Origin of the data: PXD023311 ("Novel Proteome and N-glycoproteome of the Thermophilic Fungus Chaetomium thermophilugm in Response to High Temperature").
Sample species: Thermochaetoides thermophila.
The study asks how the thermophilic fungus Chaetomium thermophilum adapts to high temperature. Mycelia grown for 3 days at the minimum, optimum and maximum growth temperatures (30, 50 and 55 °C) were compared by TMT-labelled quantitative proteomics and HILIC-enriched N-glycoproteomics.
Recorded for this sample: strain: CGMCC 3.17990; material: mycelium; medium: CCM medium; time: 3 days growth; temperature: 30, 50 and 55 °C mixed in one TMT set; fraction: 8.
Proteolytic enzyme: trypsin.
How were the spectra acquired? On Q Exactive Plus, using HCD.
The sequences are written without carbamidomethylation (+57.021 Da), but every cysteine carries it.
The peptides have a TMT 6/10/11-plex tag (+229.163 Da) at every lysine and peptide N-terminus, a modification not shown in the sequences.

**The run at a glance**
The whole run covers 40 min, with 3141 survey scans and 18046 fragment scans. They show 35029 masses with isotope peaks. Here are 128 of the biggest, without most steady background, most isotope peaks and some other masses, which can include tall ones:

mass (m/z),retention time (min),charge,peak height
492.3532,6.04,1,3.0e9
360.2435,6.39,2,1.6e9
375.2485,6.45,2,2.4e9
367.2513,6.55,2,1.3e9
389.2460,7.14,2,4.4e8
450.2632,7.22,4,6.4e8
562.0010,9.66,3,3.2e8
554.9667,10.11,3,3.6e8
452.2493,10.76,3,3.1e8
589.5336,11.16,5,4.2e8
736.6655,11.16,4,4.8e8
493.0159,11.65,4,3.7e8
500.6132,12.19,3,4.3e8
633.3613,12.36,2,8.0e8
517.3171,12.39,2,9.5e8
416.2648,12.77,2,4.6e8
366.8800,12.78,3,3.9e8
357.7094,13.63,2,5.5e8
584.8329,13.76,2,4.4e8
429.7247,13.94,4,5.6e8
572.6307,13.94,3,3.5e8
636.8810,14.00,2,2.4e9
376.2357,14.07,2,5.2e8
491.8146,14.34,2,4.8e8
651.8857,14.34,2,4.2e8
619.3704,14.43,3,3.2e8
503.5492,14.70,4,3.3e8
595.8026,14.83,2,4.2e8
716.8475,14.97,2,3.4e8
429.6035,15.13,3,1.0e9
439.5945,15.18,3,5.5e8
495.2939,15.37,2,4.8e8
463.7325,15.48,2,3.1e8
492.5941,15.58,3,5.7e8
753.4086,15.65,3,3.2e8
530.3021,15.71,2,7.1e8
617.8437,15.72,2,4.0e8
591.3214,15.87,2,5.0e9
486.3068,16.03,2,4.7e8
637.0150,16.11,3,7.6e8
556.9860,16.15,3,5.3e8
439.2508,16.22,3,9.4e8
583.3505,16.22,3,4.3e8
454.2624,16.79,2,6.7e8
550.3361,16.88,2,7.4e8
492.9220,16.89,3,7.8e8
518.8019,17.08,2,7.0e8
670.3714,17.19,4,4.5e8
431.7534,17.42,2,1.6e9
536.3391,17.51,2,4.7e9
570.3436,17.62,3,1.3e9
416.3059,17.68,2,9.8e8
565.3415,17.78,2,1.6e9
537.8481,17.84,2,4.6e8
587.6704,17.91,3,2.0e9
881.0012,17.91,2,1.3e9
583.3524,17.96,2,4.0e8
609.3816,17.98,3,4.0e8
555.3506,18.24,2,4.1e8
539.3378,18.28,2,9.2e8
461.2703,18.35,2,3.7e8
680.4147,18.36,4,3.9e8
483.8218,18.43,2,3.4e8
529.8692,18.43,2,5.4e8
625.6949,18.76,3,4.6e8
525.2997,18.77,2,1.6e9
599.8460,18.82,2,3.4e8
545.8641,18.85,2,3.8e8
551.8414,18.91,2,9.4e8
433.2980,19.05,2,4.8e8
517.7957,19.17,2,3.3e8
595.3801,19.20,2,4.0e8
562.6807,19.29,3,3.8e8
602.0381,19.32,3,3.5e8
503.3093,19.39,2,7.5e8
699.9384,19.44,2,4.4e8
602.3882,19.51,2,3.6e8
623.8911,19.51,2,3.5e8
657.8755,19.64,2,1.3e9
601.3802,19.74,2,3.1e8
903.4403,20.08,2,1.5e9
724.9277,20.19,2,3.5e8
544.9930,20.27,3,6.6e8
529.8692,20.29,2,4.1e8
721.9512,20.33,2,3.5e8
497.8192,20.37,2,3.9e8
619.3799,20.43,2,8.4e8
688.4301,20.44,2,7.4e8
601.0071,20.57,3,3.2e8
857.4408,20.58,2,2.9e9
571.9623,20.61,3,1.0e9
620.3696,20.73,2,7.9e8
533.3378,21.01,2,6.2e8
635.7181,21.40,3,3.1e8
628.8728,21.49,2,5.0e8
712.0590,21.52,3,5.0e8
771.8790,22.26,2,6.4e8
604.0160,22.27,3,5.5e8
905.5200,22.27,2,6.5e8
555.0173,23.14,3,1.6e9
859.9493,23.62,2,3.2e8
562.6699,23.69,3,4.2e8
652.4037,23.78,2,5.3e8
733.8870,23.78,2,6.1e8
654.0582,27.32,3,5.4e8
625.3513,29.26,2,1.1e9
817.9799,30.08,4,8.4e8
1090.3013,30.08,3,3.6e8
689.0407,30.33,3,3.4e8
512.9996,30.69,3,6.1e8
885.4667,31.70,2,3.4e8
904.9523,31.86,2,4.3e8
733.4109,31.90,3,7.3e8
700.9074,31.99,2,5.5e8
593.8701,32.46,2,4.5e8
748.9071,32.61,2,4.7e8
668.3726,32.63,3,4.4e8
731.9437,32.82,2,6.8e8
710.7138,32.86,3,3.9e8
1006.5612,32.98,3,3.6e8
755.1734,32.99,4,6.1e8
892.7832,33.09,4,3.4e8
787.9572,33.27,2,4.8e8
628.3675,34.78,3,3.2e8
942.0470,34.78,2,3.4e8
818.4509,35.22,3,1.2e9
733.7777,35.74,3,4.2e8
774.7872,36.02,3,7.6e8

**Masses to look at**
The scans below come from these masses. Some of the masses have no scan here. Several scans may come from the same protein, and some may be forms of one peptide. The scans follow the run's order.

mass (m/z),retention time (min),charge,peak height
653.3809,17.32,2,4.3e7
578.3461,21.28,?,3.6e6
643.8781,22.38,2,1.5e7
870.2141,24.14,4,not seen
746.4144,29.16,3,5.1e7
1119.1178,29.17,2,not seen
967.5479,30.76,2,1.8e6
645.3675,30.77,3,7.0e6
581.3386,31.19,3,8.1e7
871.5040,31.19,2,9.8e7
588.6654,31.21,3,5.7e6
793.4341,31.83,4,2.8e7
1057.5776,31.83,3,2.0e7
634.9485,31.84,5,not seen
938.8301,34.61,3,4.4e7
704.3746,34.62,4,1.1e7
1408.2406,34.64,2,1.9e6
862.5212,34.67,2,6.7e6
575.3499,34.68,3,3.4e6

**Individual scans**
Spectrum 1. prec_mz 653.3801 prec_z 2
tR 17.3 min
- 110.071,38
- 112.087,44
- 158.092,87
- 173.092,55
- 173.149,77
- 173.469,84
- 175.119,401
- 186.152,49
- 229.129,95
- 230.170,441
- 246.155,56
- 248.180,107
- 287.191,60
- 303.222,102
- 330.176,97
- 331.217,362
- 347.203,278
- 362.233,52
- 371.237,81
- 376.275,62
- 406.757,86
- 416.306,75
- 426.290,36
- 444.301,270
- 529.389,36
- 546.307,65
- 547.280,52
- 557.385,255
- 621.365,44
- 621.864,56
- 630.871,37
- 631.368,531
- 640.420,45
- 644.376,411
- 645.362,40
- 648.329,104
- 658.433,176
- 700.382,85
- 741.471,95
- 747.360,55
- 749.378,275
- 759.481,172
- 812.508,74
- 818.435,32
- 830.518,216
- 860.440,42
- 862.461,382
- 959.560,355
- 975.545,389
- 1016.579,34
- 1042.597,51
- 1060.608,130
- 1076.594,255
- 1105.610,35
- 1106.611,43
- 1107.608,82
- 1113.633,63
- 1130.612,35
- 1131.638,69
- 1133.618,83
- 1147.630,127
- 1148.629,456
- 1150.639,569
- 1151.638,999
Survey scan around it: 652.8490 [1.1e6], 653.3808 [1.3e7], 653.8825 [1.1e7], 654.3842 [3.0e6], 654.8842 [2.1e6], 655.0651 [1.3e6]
Peak annotations: [(175.119, "y1 +R"), (246.155, "y2 +A"), (347.203, "y3 +T"), (547.280, "y5 +AE"), (648.329, "y6 +T"), (749.378, "y7 +T"), (862.461, "y8 +L"), (975.545, "y9 +I"), (331.217, "b1 +T"), (444.301, "b2 +I"), (557.385, "b3 +L"), (658.433, "b4 +T"), (759.481, "b5 +T"), (830.518, "b6 +A"), (959.560, "b7 +E"), (1060.608, "b8 +T"), (1131.638, "b9 +A"), (158.092, "y1-NH3"), (229.129, "y2-NH3"), (330.176, "y3-NH3"), (426.290, "b2-H2O"), (640.420, "b4-H2O"), (741.471, "b5-H2O"), (812.508, "b6-H2O"), (1042.597, "b8-H2O"), (1113.633, "b9-H2O"), (303.222, "a1"), (416.306, "a2"), (529.389, "a3"), (644.376, "precursor-H2O++"), (173.092, "internal TA"), (112.087, "immonium R-NH3"), (230.170, "intact tag")]
Peptide: TILTTAETAR
Probability correct: 99%
From: Vesicular-fusion protein SEC18 (CTHT_0006660, G0RYH0, Chaetomium thermophilum)

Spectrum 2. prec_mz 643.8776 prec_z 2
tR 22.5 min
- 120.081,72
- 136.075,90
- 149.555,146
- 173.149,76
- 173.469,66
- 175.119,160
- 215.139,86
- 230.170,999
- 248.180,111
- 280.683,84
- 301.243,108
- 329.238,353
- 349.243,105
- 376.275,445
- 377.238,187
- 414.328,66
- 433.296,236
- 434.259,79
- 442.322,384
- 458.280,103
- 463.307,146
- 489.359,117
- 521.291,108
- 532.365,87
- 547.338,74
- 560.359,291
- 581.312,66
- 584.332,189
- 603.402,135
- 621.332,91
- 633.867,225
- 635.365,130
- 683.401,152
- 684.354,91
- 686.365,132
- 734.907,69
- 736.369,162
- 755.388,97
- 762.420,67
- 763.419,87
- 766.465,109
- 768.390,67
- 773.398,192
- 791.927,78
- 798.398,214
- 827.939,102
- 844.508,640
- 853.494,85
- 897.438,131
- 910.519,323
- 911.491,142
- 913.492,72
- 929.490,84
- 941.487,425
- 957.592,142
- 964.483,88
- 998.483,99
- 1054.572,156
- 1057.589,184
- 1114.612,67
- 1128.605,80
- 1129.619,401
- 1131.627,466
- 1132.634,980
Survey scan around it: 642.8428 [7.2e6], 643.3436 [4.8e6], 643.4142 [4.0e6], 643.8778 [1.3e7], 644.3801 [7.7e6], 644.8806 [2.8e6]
Peak annotations: [(376.275, "y1 +K"), (489.359, "y2 +L"), (603.402, "y3 +N"), (766.465, "y4 +Y"), (853.494, "y5 +S"), (910.519, "y6 +G"), (377.238, "b1 +F"), (434.259, "b2 +G"), (521.291, "b3 +S"), (684.354, "b4 +Y"), (798.398, "b5 +N"), (349.243, "a1"), (635.365, "precursor-NH3++"), (120.081, "immonium F"), (136.075, "immonium Y"), (230.170, "intact tag")]
Peptide: FGSYNLK
Probability correct: 99%
From: Vesicular-fusion protein SEC18 (CTHT_0006660, G0RYH0, Chaetomium thermophilum)

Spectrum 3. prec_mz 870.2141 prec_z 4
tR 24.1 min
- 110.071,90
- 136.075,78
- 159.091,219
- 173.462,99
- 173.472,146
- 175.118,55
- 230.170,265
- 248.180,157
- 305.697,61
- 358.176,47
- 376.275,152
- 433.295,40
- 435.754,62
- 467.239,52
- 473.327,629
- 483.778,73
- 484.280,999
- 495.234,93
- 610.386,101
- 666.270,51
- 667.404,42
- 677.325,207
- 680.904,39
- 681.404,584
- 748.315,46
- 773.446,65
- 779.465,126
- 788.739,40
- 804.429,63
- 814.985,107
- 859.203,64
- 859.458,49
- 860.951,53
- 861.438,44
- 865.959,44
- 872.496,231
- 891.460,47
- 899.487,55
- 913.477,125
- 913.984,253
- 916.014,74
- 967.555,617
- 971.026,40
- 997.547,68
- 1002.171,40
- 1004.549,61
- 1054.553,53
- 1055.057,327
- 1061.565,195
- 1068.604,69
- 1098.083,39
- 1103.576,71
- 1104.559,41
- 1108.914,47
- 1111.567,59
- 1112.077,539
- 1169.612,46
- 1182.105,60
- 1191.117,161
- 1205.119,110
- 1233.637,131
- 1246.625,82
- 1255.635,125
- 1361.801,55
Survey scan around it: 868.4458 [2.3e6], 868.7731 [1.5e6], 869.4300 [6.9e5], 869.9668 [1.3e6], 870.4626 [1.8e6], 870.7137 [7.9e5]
Peak annotations: [(376.275, "y1 +K"), (473.327, "y2 +P"), (610.386, "y3 +H"), (305.697, "y3++"), (773.446, "y4 +Y"), (435.754, "y5++ +P"), (967.555, "y6 +P"), (484.280, "y6++"), (1068.604, "y7 +T"), (804.429, "b6"), (891.460, "b7 +S"), (1004.549, "b8 +L"), (1361.801, "b9 +K"), (681.404, "b9++"), (779.465, "b11++ +PV"), (814.985, "b12++ +A"), (872.496, "b13++ +D"), (916.014, "b14++ +S"), (997.547, "b15++ +Y"), (1055.057, "b16++ +D"), (1112.077, "b17++ +N"), (1205.119, "b18++ +W"), (1255.635, "b19++ +T"), (1002.171, "b23+++"), (358.176, "internal PPY"), (495.234, "internal PPYH"), (110.071, "immonium H"), (136.075, "immonium Y"), (159.091, "immonium W"), (230.170, "intact tag")]
Peptide: TSVSAESLKPVADSYDNWTPPYHPK picked at isotope +1
Probability correct: 99%
From: cAMP-dependent protein kinase regulatory subunit (CTHT_0052350, G0SDM9, Chaetomium thermophilum)

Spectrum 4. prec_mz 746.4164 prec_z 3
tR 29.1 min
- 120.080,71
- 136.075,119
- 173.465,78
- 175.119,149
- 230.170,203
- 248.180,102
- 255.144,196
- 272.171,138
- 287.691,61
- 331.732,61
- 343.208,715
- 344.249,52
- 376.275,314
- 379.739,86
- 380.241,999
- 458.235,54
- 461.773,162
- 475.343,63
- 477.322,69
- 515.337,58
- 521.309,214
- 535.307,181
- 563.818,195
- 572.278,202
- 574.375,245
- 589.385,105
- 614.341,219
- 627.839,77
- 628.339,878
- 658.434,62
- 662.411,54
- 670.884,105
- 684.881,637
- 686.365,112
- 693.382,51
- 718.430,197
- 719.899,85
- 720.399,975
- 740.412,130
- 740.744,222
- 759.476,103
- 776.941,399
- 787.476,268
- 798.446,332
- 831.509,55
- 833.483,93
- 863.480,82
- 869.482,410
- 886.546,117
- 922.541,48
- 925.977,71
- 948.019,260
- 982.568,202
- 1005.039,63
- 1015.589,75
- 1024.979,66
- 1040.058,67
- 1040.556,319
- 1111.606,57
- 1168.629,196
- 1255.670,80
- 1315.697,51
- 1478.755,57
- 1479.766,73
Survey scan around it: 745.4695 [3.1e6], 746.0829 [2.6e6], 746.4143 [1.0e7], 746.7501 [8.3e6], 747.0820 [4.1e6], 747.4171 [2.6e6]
Peak annotations: [(175.119, "y1 +R"), (272.171, "y2 +P"), (343.208, "y3 +A"), (458.235, "y4 +D"), (572.278, "y5 +N"), (798.446, "y7 +LL"), (869.482, "y8 +A"), (982.568, "y9 +L"), (1111.606, "y10 +E"), (1168.629, "y11 +G"), (1315.697, "y12 +F"), (1478.755, "y13 +Y"), (759.476, "b3 +KGD"), (380.241, "b3++"), (922.541, "b4 +Y"), (461.773, "b4++"), (535.307, "b5++ +F"), (563.818, "b6++ +G"), (1255.670, "b7 +E"), (628.339, "b7++"), (684.881, "b8++ +L"), (720.399, "b9++ +A"), (776.941, "b10++ +L"), (833.483, "b11++ +L"), (948.019, "b13++ +ND"), (255.144, "y2-NH3"), (740.412, "precursor-H2O+++"), (740.744, "precursor-NH3+++"), (120.080, "immonium F"), (136.075, "immonium Y"), (230.170, "intact tag"), (1479.766, "y13 isotope")]
Peptide: KGDYFGELALLNDAPR
Probability correct: 99%
From: cAMP-dependent protein kinase regulatory subunit (CTHT_0052350, G0SDM9, Chaetomium thermophilum)
Likely co-fragmented peptide: TITLEVESSDTIENVK/3 at m/z 746.08, with y1 376.275, y2 475.343, y3 589.385, b4 658.434, y4 718.430, b5 787.476, y5 831.509, b6 886.546, b7 1015.589

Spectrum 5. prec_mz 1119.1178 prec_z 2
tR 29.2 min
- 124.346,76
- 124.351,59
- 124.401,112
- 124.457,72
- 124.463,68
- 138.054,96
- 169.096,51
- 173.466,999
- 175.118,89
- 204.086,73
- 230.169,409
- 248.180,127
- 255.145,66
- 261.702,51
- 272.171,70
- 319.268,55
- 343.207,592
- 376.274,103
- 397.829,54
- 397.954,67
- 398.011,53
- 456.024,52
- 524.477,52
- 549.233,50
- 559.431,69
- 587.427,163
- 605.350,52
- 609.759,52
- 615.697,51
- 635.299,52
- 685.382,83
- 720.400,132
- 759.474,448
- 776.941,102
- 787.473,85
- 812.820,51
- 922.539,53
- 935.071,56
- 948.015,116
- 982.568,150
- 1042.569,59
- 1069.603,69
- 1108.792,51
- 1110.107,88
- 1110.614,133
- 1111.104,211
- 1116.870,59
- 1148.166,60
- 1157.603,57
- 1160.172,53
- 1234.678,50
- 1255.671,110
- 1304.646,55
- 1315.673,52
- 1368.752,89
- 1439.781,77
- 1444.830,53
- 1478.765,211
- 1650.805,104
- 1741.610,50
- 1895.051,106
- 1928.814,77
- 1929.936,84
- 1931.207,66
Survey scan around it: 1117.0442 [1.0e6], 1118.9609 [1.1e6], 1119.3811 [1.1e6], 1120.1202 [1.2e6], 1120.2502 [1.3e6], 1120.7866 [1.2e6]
Same neutral mass as scan 4, at another charge and at about the same time. Recurring here: that scan's b9++, b10++, b13++, y1, y2, y3, y9 and y13.
Peak annotations: [(175.118, "y1 +R"), (272.171, "y2 +P"), (343.207, "y3 +A"), (982.568, "y9"), (1478.765, "y13"), (1650.805, "y15 +GD"), (587.427, "b1 +K"), (759.474, "b3 +GD"), (922.539, "b4 +Y"), (1069.603, "b5 +F"), (1255.671, "b7 +GE"), (1368.752, "b8 +L"), (1439.781, "b9 +A"), (720.400, "b9++"), (776.941, "b10++ +L"), (948.015, "b13++ +LND"), (255.145, "y2-NH3"), (559.431, "a1"), (1110.107, "precursor-H2O++"), (1110.614, "precursor-NH3++"), (169.096, "internal AP"), (230.169, "intact tag")]
Peptide: KGDYFGELALLNDAPR
Probability correct: 99%
From: cAMP-dependent protein kinase regulatory subunit (CTHT_0052350, G0SDM9, Chaetomium thermophilum)

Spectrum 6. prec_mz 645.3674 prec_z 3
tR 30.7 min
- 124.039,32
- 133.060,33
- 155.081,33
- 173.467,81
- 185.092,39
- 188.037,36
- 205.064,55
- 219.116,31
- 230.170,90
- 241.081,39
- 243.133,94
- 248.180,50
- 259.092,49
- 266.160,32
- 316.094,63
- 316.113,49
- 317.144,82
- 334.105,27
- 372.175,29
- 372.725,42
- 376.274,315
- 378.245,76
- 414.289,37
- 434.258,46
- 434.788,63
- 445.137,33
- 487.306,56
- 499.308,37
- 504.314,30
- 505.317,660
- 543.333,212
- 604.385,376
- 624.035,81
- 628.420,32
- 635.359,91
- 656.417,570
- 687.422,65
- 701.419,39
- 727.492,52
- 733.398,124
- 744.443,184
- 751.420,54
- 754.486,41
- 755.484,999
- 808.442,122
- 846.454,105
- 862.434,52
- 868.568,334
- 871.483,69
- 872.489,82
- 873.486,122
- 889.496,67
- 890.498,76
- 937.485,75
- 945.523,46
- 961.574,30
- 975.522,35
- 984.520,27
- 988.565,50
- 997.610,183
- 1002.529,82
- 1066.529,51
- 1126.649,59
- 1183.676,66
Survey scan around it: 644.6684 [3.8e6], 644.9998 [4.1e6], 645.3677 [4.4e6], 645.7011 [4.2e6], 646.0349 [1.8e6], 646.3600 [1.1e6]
Peak annotations: [(376.274, "y1 +K"), (505.317, "y2 +E"), (604.385, "y3 +V"), (751.420, "y4 +M(ox)"), (808.442, "y5 +G"), (937.485, "y6 +E"), (1066.529, "y7 +E"), (414.289, "b2 +AL"), (543.333, "b3 +E"), (656.417, "b4 +L"), (755.484, "b5 +V"), (868.568, "b6 +I"), (997.610, "b7 +E"), (1126.649, "b8 +E"), (1183.676, "b9 +G"), (487.306, "y2-H2O"), (687.422, "y4-CH4SO"), (744.443, "y5-CH4SO"), (873.486, "y6-CH4SO"), (1002.529, "y7-CH4SO"), (628.420, "a4"), (727.492, "a5"), (624.035, "precursor-CH4SO+++"), (205.064, "internal GM(ox)"), (241.081, "internal EE-H2O"), (243.133, "internal LE"), (259.092, "internal EE"), (316.094, "internal EGM(ox)-H2O"), (316.113, "internal EEG"), (334.105, "internal EGM(ox)"), (372.175, "internal IEE"), (230.170, "intact tag")]
Peptide: ALELVIEEGM(ox)VEK
Probability correct: 99%
From: Ornithine aminotransferase (CTHT_0070940, G0SFI4, Chaetomium thermophilum)

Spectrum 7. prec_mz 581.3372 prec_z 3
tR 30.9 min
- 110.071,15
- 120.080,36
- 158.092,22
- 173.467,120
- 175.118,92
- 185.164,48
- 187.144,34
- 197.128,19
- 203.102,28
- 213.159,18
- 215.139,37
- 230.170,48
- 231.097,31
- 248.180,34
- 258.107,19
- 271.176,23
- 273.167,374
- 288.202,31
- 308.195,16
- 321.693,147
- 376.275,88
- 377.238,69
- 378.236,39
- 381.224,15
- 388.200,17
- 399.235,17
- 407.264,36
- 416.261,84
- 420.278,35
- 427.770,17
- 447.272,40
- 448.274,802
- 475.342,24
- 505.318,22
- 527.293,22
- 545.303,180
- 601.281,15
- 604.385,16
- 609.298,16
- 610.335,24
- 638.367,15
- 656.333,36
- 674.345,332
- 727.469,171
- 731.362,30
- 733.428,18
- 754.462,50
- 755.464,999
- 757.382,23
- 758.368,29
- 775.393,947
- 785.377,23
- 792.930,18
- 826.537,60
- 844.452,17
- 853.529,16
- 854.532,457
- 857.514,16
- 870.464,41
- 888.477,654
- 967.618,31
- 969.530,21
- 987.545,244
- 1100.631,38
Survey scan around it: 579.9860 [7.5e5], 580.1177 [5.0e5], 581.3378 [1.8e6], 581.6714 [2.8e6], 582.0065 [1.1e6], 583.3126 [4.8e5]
Peak annotations: [(175.118, "y1 +R"), (288.202, "y2 +L"), (416.261, "y3 +Q"), (545.303, "y4 +E"), (674.345, "y5 +E"), (775.393, "y6 +T"), (388.200, "y6++"), (888.477, "y7 +I"), (987.545, "y8 +V"), (1100.631, "y9 +L"), (377.238, "b1 +F"), (448.274, "b2 +A"), (755.464, "b5 +PPL"), (854.532, "b6 +V"), (967.618, "b7 +I"), (158.092, "y1-NH3"), (271.176, "y2-NH3"), (399.235, "y3-NH3"), (527.293, "y4-H2O"), (656.333, "y5-H2O"), (757.382, "y6-H2O"), (758.368, "y6-NH3"), (870.464, "y7-H2O"), (969.530, "y8-H2O"), (420.278, "a2"), (727.469, "a5"), (826.537, "a6"), (185.164, "internal LV-CO"), (187.144, "internal IT-CO"), (197.128, "internal IT-H2O"), (203.102, "internal TE-CO"), (213.159, "internal LV"), (215.139, "internal IT"), (231.097, "internal TE"), (258.107, "internal EQ"), (308.195, "internal PPL"), (407.264, "internal PPLV"), (120.080, "immonium F"), (230.170, "intact tag")]
Peptide: FAPPLVITEEQLR
Probability correct: 99%
From: Ornithine aminotransferase (CTHT_0070940, G0SFI4, Chaetomium thermophilum)

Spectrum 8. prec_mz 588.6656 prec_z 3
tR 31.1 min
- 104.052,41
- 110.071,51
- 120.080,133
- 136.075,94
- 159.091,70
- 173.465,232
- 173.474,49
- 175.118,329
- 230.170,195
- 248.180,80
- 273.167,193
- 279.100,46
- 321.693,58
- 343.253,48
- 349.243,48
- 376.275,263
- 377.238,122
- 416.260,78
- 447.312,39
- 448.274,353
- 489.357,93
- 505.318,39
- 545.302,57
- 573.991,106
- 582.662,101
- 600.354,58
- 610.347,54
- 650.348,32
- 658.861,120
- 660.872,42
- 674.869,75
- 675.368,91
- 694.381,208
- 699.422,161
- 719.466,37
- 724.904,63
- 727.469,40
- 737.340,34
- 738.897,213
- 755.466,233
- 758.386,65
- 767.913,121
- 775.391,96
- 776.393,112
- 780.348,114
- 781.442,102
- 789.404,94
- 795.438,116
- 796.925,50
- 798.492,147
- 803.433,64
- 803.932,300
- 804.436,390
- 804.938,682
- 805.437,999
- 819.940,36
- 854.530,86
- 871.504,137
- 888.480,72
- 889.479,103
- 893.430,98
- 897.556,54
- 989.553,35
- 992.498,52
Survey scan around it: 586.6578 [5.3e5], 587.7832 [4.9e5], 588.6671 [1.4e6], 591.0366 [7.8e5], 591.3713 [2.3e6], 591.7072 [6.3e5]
Compared with scan 7, this peptide measures about 21.99 Da heavier. Recurring here: that scan's b1, b2, b5, b6, y1, y3 and y4.
Peak annotations: [(175.118, "y1 +R"), (416.260, "y3 +QL"), (545.302, "y4 +E"), (658.861, "y11++"), (694.381, "y12++ +A"), (377.238, "b1 +F"), (448.274, "b2 +A"), (755.466, "b5 +PPL"), (854.530, "b6 +V"), (780.348, "y6-NH3"), (893.430, "y7-NH3"), (992.498, "y8-NH3"), (650.348, "y11-NH3++"), (349.243, "a1"), (727.469, "a5"), (582.662, "precursor-H2O+++"), (675.368, "internal PLVITE(na)"), (120.080, "immonium F"), (230.170, "intact tag")]
Peptide: FAPPLVITEEQLR with a sodium ion in place of a proton (+21.982 Da); the site is not settled
Probability correct: 90%
From: Ornithine aminotransferase (CTHT_0070940, G0SFI4, Chaetomium thermophilum)

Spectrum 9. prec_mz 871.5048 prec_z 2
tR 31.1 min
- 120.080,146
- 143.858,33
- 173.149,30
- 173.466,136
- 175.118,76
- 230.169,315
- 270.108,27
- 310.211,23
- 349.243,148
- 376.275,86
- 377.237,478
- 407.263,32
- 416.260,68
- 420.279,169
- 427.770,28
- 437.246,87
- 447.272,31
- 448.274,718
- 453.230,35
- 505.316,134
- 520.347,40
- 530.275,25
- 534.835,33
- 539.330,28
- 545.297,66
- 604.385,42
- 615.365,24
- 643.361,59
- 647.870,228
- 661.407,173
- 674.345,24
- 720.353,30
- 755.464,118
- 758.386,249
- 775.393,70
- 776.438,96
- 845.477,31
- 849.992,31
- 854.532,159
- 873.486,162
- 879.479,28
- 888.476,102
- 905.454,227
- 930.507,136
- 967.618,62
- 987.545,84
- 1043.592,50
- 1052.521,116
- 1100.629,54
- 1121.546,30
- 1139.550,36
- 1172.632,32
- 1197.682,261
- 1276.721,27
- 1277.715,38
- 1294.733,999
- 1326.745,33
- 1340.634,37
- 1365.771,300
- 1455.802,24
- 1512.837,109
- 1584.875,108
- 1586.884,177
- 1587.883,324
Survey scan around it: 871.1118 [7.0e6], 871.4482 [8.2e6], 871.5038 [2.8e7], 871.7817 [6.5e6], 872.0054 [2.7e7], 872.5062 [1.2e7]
Same neutral mass as scan 7, at another charge and at about the same time. The peaks in common include scan 7's y1, y3, y4, y5, y6, y7, y8 and y9.
Peak annotations: [(175.118, "y1 +R"), (416.260, "y3 +QL"), (545.297, "y4 +E"), (674.345, "y5 +E"), (775.393, "y6 +T"), (888.476, "y7 +I"), (987.545, "y8 +V"), (1100.629, "y9 +L"), (1197.682, "y10 +P"), (1294.733, "y11 +P"), (647.870, "y11++"), (1365.771, "y12 +A"), (377.237, "b1 +F"), (448.274, "b2 +A"), (755.464, "b5 +PPL"), (854.532, "b6 +V"), (967.618, "b7 +I"), (1326.745, "b10 +TEE"), (1276.721, "y11-H2O"), (1277.715, "y11-NH3"), (349.243, "a1"), (420.279, "a2"), (310.211, "internal PLV"), (407.263, "internal PPLV"), (520.347, "internal PPLVI"), (120.080, "immonium F"), (230.169, "intact tag")]
Peptide: FAPPLVITEEQLR
Probability correct: 99%
From: Ornithine aminotransferase (CTHT_0070940, G0SFI4, Chaetomium thermophilum)

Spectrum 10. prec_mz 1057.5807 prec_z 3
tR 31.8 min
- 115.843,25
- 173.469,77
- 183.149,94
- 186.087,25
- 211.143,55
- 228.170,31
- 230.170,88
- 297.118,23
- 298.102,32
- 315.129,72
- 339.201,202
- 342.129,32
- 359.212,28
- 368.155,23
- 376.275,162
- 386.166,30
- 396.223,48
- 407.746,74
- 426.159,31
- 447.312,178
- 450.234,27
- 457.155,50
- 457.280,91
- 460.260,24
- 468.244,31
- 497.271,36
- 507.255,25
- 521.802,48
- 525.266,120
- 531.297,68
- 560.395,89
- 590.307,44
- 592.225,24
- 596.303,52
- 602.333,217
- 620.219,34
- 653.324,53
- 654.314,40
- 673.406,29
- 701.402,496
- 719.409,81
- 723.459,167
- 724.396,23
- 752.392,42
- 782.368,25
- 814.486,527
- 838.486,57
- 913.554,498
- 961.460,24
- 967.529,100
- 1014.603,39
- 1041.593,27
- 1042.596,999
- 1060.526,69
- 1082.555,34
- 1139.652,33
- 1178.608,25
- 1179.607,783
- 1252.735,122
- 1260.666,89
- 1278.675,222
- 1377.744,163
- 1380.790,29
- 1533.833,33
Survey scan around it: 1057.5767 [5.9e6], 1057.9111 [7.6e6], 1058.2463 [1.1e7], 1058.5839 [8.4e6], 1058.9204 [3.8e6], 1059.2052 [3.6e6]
Peak annotations: [(376.275, "y1 +K"), (447.312, "y2 +A"), (560.395, "y3 +L"), (723.459, "y4 +Y"), (838.486, "y5 +D"), (967.529, "y6 +E"), (1082.555, "y7 +D"), (1179.607, "y8 +P"), (590.307, "y8++"), (1278.675, "y9 +V"), (1377.744, "y10 +V"), (1533.833, "y12 +GV"), (359.212, "b1 +E"), (460.260, "b2 +T"), (531.297, "b3 +A"), (602.333, "b4 +A"), (701.402, "b5 +V"), (814.486, "b6 +L"), (913.554, "b7 +V"), (1042.596, "b8 +E"), (1139.652, "b9 +P"), (1252.735, "b10 +I"), (1380.790, "b11 +Q"), (1260.666, "y9-H2O"), (673.406, "a5"), (1014.603, "a8"), (183.149, "internal PI-CO"), (186.087, "internal QG"), (211.143, "internal PI"), (297.118, "internal QGE-H2O"), (315.129, "internal QGE"), (339.201, "internal PIQ"), (342.129, "internal PDE"), (386.166, "internal QGEA"), (396.223, "internal PIQG"), (457.155, "internal PDED"), (468.244, "internal EPIQ"), (525.266, "internal PIQGE"), (596.303, "internal PIQGEA"), (620.219, "internal PDEDY"), (230.170, "intact tag")]
Peptide: ETAAVLVEPIQGEAGVVVPDEDYLAK
Probability correct: 99%
From: Ornithine aminotransferase (CTHT_0070940, G0SFI4, Chaetomium thermophilum)

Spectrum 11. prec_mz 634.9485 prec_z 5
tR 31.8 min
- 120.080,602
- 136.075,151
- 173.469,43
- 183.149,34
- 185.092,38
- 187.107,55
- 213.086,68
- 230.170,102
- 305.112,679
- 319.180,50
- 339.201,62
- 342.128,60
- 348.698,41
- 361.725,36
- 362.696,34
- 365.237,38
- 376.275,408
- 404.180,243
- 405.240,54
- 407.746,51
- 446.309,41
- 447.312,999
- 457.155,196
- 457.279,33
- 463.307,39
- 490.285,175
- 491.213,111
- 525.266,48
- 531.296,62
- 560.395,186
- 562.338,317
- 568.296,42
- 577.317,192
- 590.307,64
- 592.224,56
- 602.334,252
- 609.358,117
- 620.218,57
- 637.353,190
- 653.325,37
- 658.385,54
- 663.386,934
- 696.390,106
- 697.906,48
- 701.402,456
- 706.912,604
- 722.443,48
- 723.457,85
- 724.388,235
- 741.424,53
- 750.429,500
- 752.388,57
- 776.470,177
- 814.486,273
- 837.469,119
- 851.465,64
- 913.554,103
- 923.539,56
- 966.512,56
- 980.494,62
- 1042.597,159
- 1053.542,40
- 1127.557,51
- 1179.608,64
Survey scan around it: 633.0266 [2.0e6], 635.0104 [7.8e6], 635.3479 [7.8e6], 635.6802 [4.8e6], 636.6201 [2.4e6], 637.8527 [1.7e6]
Same neutral mass as scan 10, in a different charge state and at about the same time. The peaks in common include that scan's b7, b8, y1, y2, y3, y4, y8 and y8++.
Peak annotations: [(376.275, "y1 +K"), (447.312, "y2 +A"), (560.395, "y3 +L"), (723.457, "y4 +Y"), (1179.608, "y8"), (590.307, "y8++"), (531.296, "b3 +ETA"), (602.334, "b4 +A"), (701.402, "b5 +V"), (814.486, "b6 +L"), (913.554, "b7 +V"), (1042.597, "b8 +E"), (339.201, "internal PIQ"), (342.128, "internal PDE"), (457.155, "internal PDED"), (525.266, "internal PIQGE"), (620.218, "internal PDEDY"), (136.075, "immonium Y"), (230.170, "intact tag")]
Peptide: ETAAVLVEPIQGEAGVVVPDEDYLAK
Probability correct: 90%
From: Ornithine aminotransferase (CTHT_0070940, G0SFI4, Chaetomium thermophilum)

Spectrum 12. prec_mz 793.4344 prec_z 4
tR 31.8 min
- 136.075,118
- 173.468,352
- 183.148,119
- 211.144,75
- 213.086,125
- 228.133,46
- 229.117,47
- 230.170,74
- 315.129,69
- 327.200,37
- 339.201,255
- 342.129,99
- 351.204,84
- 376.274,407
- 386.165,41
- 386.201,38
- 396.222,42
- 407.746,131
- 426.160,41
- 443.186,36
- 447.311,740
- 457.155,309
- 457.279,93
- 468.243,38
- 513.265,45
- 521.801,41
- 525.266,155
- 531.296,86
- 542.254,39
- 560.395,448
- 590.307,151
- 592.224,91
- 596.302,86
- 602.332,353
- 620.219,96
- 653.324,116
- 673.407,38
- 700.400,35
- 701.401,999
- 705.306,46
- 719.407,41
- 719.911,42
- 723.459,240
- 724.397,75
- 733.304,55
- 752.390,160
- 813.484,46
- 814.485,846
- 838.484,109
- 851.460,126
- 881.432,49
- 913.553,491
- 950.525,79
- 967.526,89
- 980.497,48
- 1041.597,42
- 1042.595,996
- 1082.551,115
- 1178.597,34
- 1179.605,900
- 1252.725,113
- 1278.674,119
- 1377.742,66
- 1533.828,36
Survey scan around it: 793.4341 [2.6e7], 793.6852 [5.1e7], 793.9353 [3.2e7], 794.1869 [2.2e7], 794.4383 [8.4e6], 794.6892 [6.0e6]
Same neutral mass as scan 11, at another charge and at about the same time. Recurring here: scan 11's b7, b8, y1, y2, y3, y4, y8 and y8++.
Peak annotations: [(376.274, "y1 +K"), (447.311, "y2 +A"), (560.395, "y3 +L"), (723.459, "y4 +Y"), (838.484, "y5 +D"), (967.526, "y6 +E"), (1082.551, "y7 +D"), (1179.605, "y8 +P"), (590.307, "y8++"), (1278.674, "y9 +V"), (1377.742, "y10 +V"), (1533.828, "y12 +GV"), (531.296, "b3 +ETA"), (602.332, "b4 +A"), (701.401, "b5 +V"), (814.485, "b6 +L"), (913.553, "b7 +V"), (1042.595, "b8 +E"), (1252.725, "b10 +PI"), (673.407, "a5"), (183.148, "internal PI-CO"), (211.144, "internal PI"), (213.086, "internal PD"), (228.133, "internal AGV"), (229.117, "internal VE"), (315.129, "internal QGE"), (327.200, "internal AGVV"), (339.201, "internal PIQ"), (342.129, "internal PDE"), (386.165, "internal QGEA"), (396.222, "internal PIQG"), (457.155, "internal PDED"), (468.243, "internal EPIQ"), (525.266, "internal PIQGE"), (596.302, "internal PIQGEA"), (620.219, "internal PDEDY"), (733.304, "internal PDEDYL"), (136.075, "immonium Y"), (230.170, "intact tag")]
Peptide: ETAAVLVEPIQGEAGVVVPDEDYLAK
Probability correct: 99%
From: Ornithine aminotransferase (CTHT_0070940, G0SFI4, Chaetomium thermophilum)

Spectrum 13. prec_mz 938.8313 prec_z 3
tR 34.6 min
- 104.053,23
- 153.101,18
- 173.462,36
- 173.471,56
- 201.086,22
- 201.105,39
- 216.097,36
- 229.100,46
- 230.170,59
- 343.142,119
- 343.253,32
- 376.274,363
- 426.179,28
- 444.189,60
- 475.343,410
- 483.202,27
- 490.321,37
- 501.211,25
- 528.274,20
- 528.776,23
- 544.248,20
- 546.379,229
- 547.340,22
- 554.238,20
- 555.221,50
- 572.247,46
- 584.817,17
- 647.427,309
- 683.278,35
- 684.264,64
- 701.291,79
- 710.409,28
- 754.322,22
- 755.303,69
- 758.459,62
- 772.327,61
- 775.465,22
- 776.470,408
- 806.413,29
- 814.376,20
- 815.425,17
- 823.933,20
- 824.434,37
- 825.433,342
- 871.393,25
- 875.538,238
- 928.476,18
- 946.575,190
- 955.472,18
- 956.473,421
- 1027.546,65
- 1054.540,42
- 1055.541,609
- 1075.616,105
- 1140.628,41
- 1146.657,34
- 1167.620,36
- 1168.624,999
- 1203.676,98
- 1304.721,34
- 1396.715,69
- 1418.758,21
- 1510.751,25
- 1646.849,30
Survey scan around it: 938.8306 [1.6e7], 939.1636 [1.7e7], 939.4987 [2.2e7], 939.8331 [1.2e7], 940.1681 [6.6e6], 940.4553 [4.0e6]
Peak annotations: [(376.274, "y1 +K"), (475.343, "y2 +V"), (546.379, "y3 +A"), (647.427, "y4 +T"), (776.470, "y5 +E"), (875.538, "y6 +V"), (946.575, "y7 +A"), (1075.616, "y8 +E"), (1146.657, "y9 +A"), (1203.676, "y10 +G"), (1304.721, "y11 +T"), (1418.758, "y12 +N"), (1646.849, "y14 +PM"), (823.933, "y14++"), (343.253, "b1 +L"), (490.321, "b2 +F"), (547.340, "b3 +G"), (710.409, "b4 +Y"), (825.433, "b5 +D"), (956.473, "b6 +M"), (1055.541, "b7 +V"), (1168.624, "b8 +L"), (1396.715, "b10 +PM"), (1510.751, "b11 +N"), (758.459, "y5-H2O"), (815.425, "y14-NH3++"), (928.476, "a6"), (1027.546, "a7"), (1140.628, "a8"), (201.086, "internal AE"), (201.105, "internal PM-CO"), (216.097, "internal NT"), (229.100, "internal PM"), (343.142, "internal PMN"), (444.189, "internal PMNT"), (501.211, "internal PMNTG"), (572.247, "internal PMNTGA"), (104.053, "immonium M"), (230.170, "intact tag"), (824.434, "y14++ isotope")]
Peptide: LFGYDMVLPMNTGAEAVETAVK
Probability correct: 99%
From: Ornithine aminotransferase (CTHT_0070940, G0SFI4, Chaetomium thermophilum)

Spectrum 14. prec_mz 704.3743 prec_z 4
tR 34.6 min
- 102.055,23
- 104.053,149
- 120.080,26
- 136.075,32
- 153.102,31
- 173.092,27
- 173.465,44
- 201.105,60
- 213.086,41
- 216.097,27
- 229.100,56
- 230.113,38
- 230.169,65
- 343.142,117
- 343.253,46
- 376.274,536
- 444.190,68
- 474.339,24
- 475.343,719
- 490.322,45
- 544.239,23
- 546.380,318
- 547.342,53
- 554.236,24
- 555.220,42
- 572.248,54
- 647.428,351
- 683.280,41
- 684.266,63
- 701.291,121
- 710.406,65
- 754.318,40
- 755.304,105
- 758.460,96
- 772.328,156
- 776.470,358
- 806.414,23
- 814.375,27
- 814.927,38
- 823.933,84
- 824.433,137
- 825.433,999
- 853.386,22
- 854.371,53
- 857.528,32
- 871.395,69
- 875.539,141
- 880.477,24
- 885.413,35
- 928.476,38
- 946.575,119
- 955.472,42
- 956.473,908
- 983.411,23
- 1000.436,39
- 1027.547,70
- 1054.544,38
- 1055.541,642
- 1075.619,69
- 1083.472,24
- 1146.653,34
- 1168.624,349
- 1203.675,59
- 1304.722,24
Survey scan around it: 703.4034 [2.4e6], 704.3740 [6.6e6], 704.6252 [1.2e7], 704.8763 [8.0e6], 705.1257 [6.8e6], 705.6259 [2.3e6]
Same neutral mass as scan 13, at another charge and at about the same time. Recurring here: that scan's y5, y6, y7, y8, y9, y10, y11 and y14++.
Peak annotations: [(376.274, "y1 +K"), (475.343, "y2 +V"), (546.380, "y3 +A"), (647.428, "y4 +T"), (776.470, "y5 +E"), (875.539, "y6 +V"), (946.575, "y7 +A"), (1075.619, "y8 +E"), (1146.653, "y9 +A"), (1203.675, "y10 +G"), (1304.722, "y11 +T"), (823.933, "y14++ +PMN"), (880.477, "y15++ +L"), (343.253, "b1 +L"), (490.322, "b2 +F"), (547.342, "b3 +G"), (710.406, "b4 +Y"), (825.433, "b5 +D"), (956.473, "b6 +M"), (1055.541, "b7 +V"), (1168.624, "b8 +L"), (758.460, "y5-H2O"), (857.528, "y6-H2O"), (814.927, "y14-H2O++"), (928.476, "a6"), (1027.547, "a7"), (173.092, "internal TA"), (201.105, "internal PM-CO"), (216.097, "internal NT"), (229.100, "internal PM"), (230.113, "internal TGA"), (343.142, "internal PMN"), (444.190, "internal PMNT"), (572.248, "internal PMNTGA"), (102.055, "immonium E"), (104.053, "immonium M"), (120.080, "immonium F"), (136.075, "immonium Y"), (230.169, "intact tag"), (824.433, "y14++ isotope")]
Peptide: LFGYDMVLPMNTGAEAVETAVK
Probability correct: 99%
From: Ornithine aminotransferase (CTHT_0070940, G0SFI4, Chaetomium thermophilum)

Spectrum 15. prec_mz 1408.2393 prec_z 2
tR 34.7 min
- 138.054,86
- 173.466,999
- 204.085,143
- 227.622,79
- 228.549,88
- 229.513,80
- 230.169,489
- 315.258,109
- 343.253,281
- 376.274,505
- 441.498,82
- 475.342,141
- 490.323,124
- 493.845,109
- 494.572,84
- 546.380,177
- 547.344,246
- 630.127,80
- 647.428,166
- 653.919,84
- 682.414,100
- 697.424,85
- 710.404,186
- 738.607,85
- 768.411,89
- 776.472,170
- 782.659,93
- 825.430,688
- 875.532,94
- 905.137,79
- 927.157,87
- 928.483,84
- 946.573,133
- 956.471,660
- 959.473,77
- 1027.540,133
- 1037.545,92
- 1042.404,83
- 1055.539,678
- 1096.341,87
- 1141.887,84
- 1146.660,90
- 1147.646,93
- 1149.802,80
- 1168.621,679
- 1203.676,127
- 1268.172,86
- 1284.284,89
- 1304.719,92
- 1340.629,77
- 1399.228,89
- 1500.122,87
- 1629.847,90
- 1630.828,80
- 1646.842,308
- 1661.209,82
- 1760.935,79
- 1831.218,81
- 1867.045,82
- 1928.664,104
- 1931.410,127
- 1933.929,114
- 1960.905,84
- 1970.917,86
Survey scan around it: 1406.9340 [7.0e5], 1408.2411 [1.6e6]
Peak annotations: [(376.274, "y1 +K"), (475.342, "y2 +V"), (546.380, "y3 +A"), (647.428, "y4 +T"), (776.472, "y5 +E"), (875.532, "y6 +V"), (946.573, "y7 +A"), (1146.660, "y9 +AE"), (1203.676, "y10 +G"), (1304.719, "y11 +T"), (1646.842, "y14 +PMN"), (343.253, "b1 +L"), (490.323, "b2 +F"), (547.344, "b3 +G"), (710.404, "b4 +Y"), (825.430, "b5 +D"), (956.471, "b6 +M"), (1055.539, "b7 +V"), (1168.621, "b8 +L"), (315.258, "a1"), (682.414, "a4"), (1027.540, "a7"), (1399.228, "precursor-NH3++"), (230.169, "intact tag")]
Peptide: LFGYDMVLPMNTGAEAVETAVK picked at isotope +1
Probability correct: 95%
From: Ornithine aminotransferase (CTHT_0070940, G0SFI4, Chaetomium thermophilum)

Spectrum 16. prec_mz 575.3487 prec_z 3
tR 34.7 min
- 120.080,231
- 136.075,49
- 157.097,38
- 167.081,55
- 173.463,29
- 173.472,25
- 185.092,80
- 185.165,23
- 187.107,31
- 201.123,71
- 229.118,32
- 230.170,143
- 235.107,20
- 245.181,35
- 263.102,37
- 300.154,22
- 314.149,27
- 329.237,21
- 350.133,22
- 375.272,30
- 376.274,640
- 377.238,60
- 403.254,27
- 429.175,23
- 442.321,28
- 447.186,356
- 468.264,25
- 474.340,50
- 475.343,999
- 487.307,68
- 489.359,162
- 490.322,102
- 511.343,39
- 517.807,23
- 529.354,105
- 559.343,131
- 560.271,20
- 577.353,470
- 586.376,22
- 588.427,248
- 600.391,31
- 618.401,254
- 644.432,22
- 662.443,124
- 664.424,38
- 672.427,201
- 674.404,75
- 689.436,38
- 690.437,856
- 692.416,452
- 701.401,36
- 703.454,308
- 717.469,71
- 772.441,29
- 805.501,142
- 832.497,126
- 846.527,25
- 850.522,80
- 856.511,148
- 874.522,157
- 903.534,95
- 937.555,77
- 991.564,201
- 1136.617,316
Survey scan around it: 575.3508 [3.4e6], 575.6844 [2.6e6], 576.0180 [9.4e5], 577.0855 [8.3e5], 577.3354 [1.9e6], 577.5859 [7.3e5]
Peak annotations: [(376.274, "y1 +K"), (475.343, "y2 +V"), (588.427, "y3 +I"), (703.454, "y4 +D"), (850.522, "y5 +F"), (937.555, "y6 +S"), (517.807, "y7++ +P"), (674.404, "y10++ +LSL"), (377.238, "b1 +F"), (490.322, "b2 +L"), (577.353, "b3 +S"), (690.437, "b4 +L"), (874.522, "b6 +PS"), (1136.617, "b8 +FD"), (559.343, "b3-H2O"), (672.427, "b4-H2O"), (856.511, "b6-H2O"), (662.443, "a4"), (846.527, "a6"), (157.097, "internal PS-CO"), (167.081, "internal PS-H2O"), (185.092, "internal PS"), (201.123, "internal LS"), (229.118, "internal DI"), (235.107, "internal SF"), (263.102, "internal FD"), (350.133, "internal SFD"), (447.186, "internal PSFD"), (560.271, "internal PSFDI"), (120.080, "immonium F"), (230.170, "intact tag")]
Peptide: FLSLPSFDIVK
Probability correct: 99%
From: Repressor of RNA polymerase III transcription MAF1 (CTHT_0050980, G0SD95, Chaetomium thermophilum)

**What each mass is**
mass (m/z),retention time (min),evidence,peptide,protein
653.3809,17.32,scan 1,TILTTAETAR,Vesicular-fusion protein SEC18 (G0RYH0)
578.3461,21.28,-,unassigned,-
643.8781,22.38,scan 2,FGSYNLK,Vesicular-fusion protein SEC18 (G0RYH0)
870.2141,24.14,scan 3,TSVSAESLKPVADSYDNWTPPYHPK picked at isotope +1,cAMP-dependent protein kinase regulatory subunit (G0SDM9)
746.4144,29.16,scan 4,KGDYFGELALLNDAPR,cAMP-dependent protein kinase regulatory subunit (G0SDM9)
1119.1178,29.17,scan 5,KGDYFGELALLNDAPR,cAMP-dependent protein kinase regulatory subunit (G0SDM9)
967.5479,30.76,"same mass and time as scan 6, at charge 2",ALELVIEEGM(ox)VEK,Ornithine aminotransferase (G0SFI4)
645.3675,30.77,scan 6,ALELVIEEGM(ox)VEK,Ornithine aminotransferase (G0SFI4)
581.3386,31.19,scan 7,FAPPLVITEEQLR,Ornithine aminotransferase (G0SFI4)
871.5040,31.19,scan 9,FAPPLVITEEQLR,Ornithine aminotransferase (G0SFI4)
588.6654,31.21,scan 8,"FAPPLVITEEQLR, carrying a sodium ion in place of a proton (+21.982 Da) at an undetermined site",Ornithine aminotransferase (G0SFI4)
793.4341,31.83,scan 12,ETAAVLVEPIQGEAGVVVPDEDYLAK,Ornithine aminotransferase (G0SFI4)
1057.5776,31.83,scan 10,ETAAVLVEPIQGEAGVVVPDEDYLAK,Ornithine aminotransferase (G0SFI4)
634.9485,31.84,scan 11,ETAAVLVEPIQGEAGVVVPDEDYLAK,Ornithine aminotransferase (G0SFI4)
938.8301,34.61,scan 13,LFGYDMVLPMNTGAEAVETAVK,Ornithine aminotransferase (G0SFI4)
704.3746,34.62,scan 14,LFGYDMVLPMNTGAEAVETAVK,Ornithine aminotransferase (G0SFI4)
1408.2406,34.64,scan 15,LFGYDMVLPMNTGAEAVETAVK picked at isotope +1,Ornithine aminotransferase (G0SFI4)
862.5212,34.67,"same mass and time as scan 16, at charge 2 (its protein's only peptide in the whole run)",FLSLPSFDIVK,Repressor of RNA polymerase III transcription MAF1 (G0SD95) (rests on one peptide)
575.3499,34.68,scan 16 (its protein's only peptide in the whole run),FLSLPSFDIVK,Repressor of RNA polymerase III transcription MAF1 (G0SD95) (rests on one peptide)

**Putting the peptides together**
- Scans 1 and 2: 2 peptides of Vesicular-fusion protein SEC18 (CTHT_0006660, G0RYH0, Chaetomium thermophilum). These scans cover residues 862-871 and 891-897 of its 900 residues.
- Scans 3, 4 and 5: 2 peptides of cAMP-dependent protein kinase regulatory subunit (CTHT_0052350, G0SDM9, Chaetomium thermophilum). These scans cover residues 91-115 and 325-340 of its 392 residues.
- Scans 6, 7, 8, 9, 10, 11, 12, 13, 14 and 15: 4 peptides of Ornithine aminotransferase (CTHT_0070940, G0SFI4, Chaetomium thermophilum). These scans cover residues 117-138, 220-245, 333-345 and 413-425 of its 447 residues.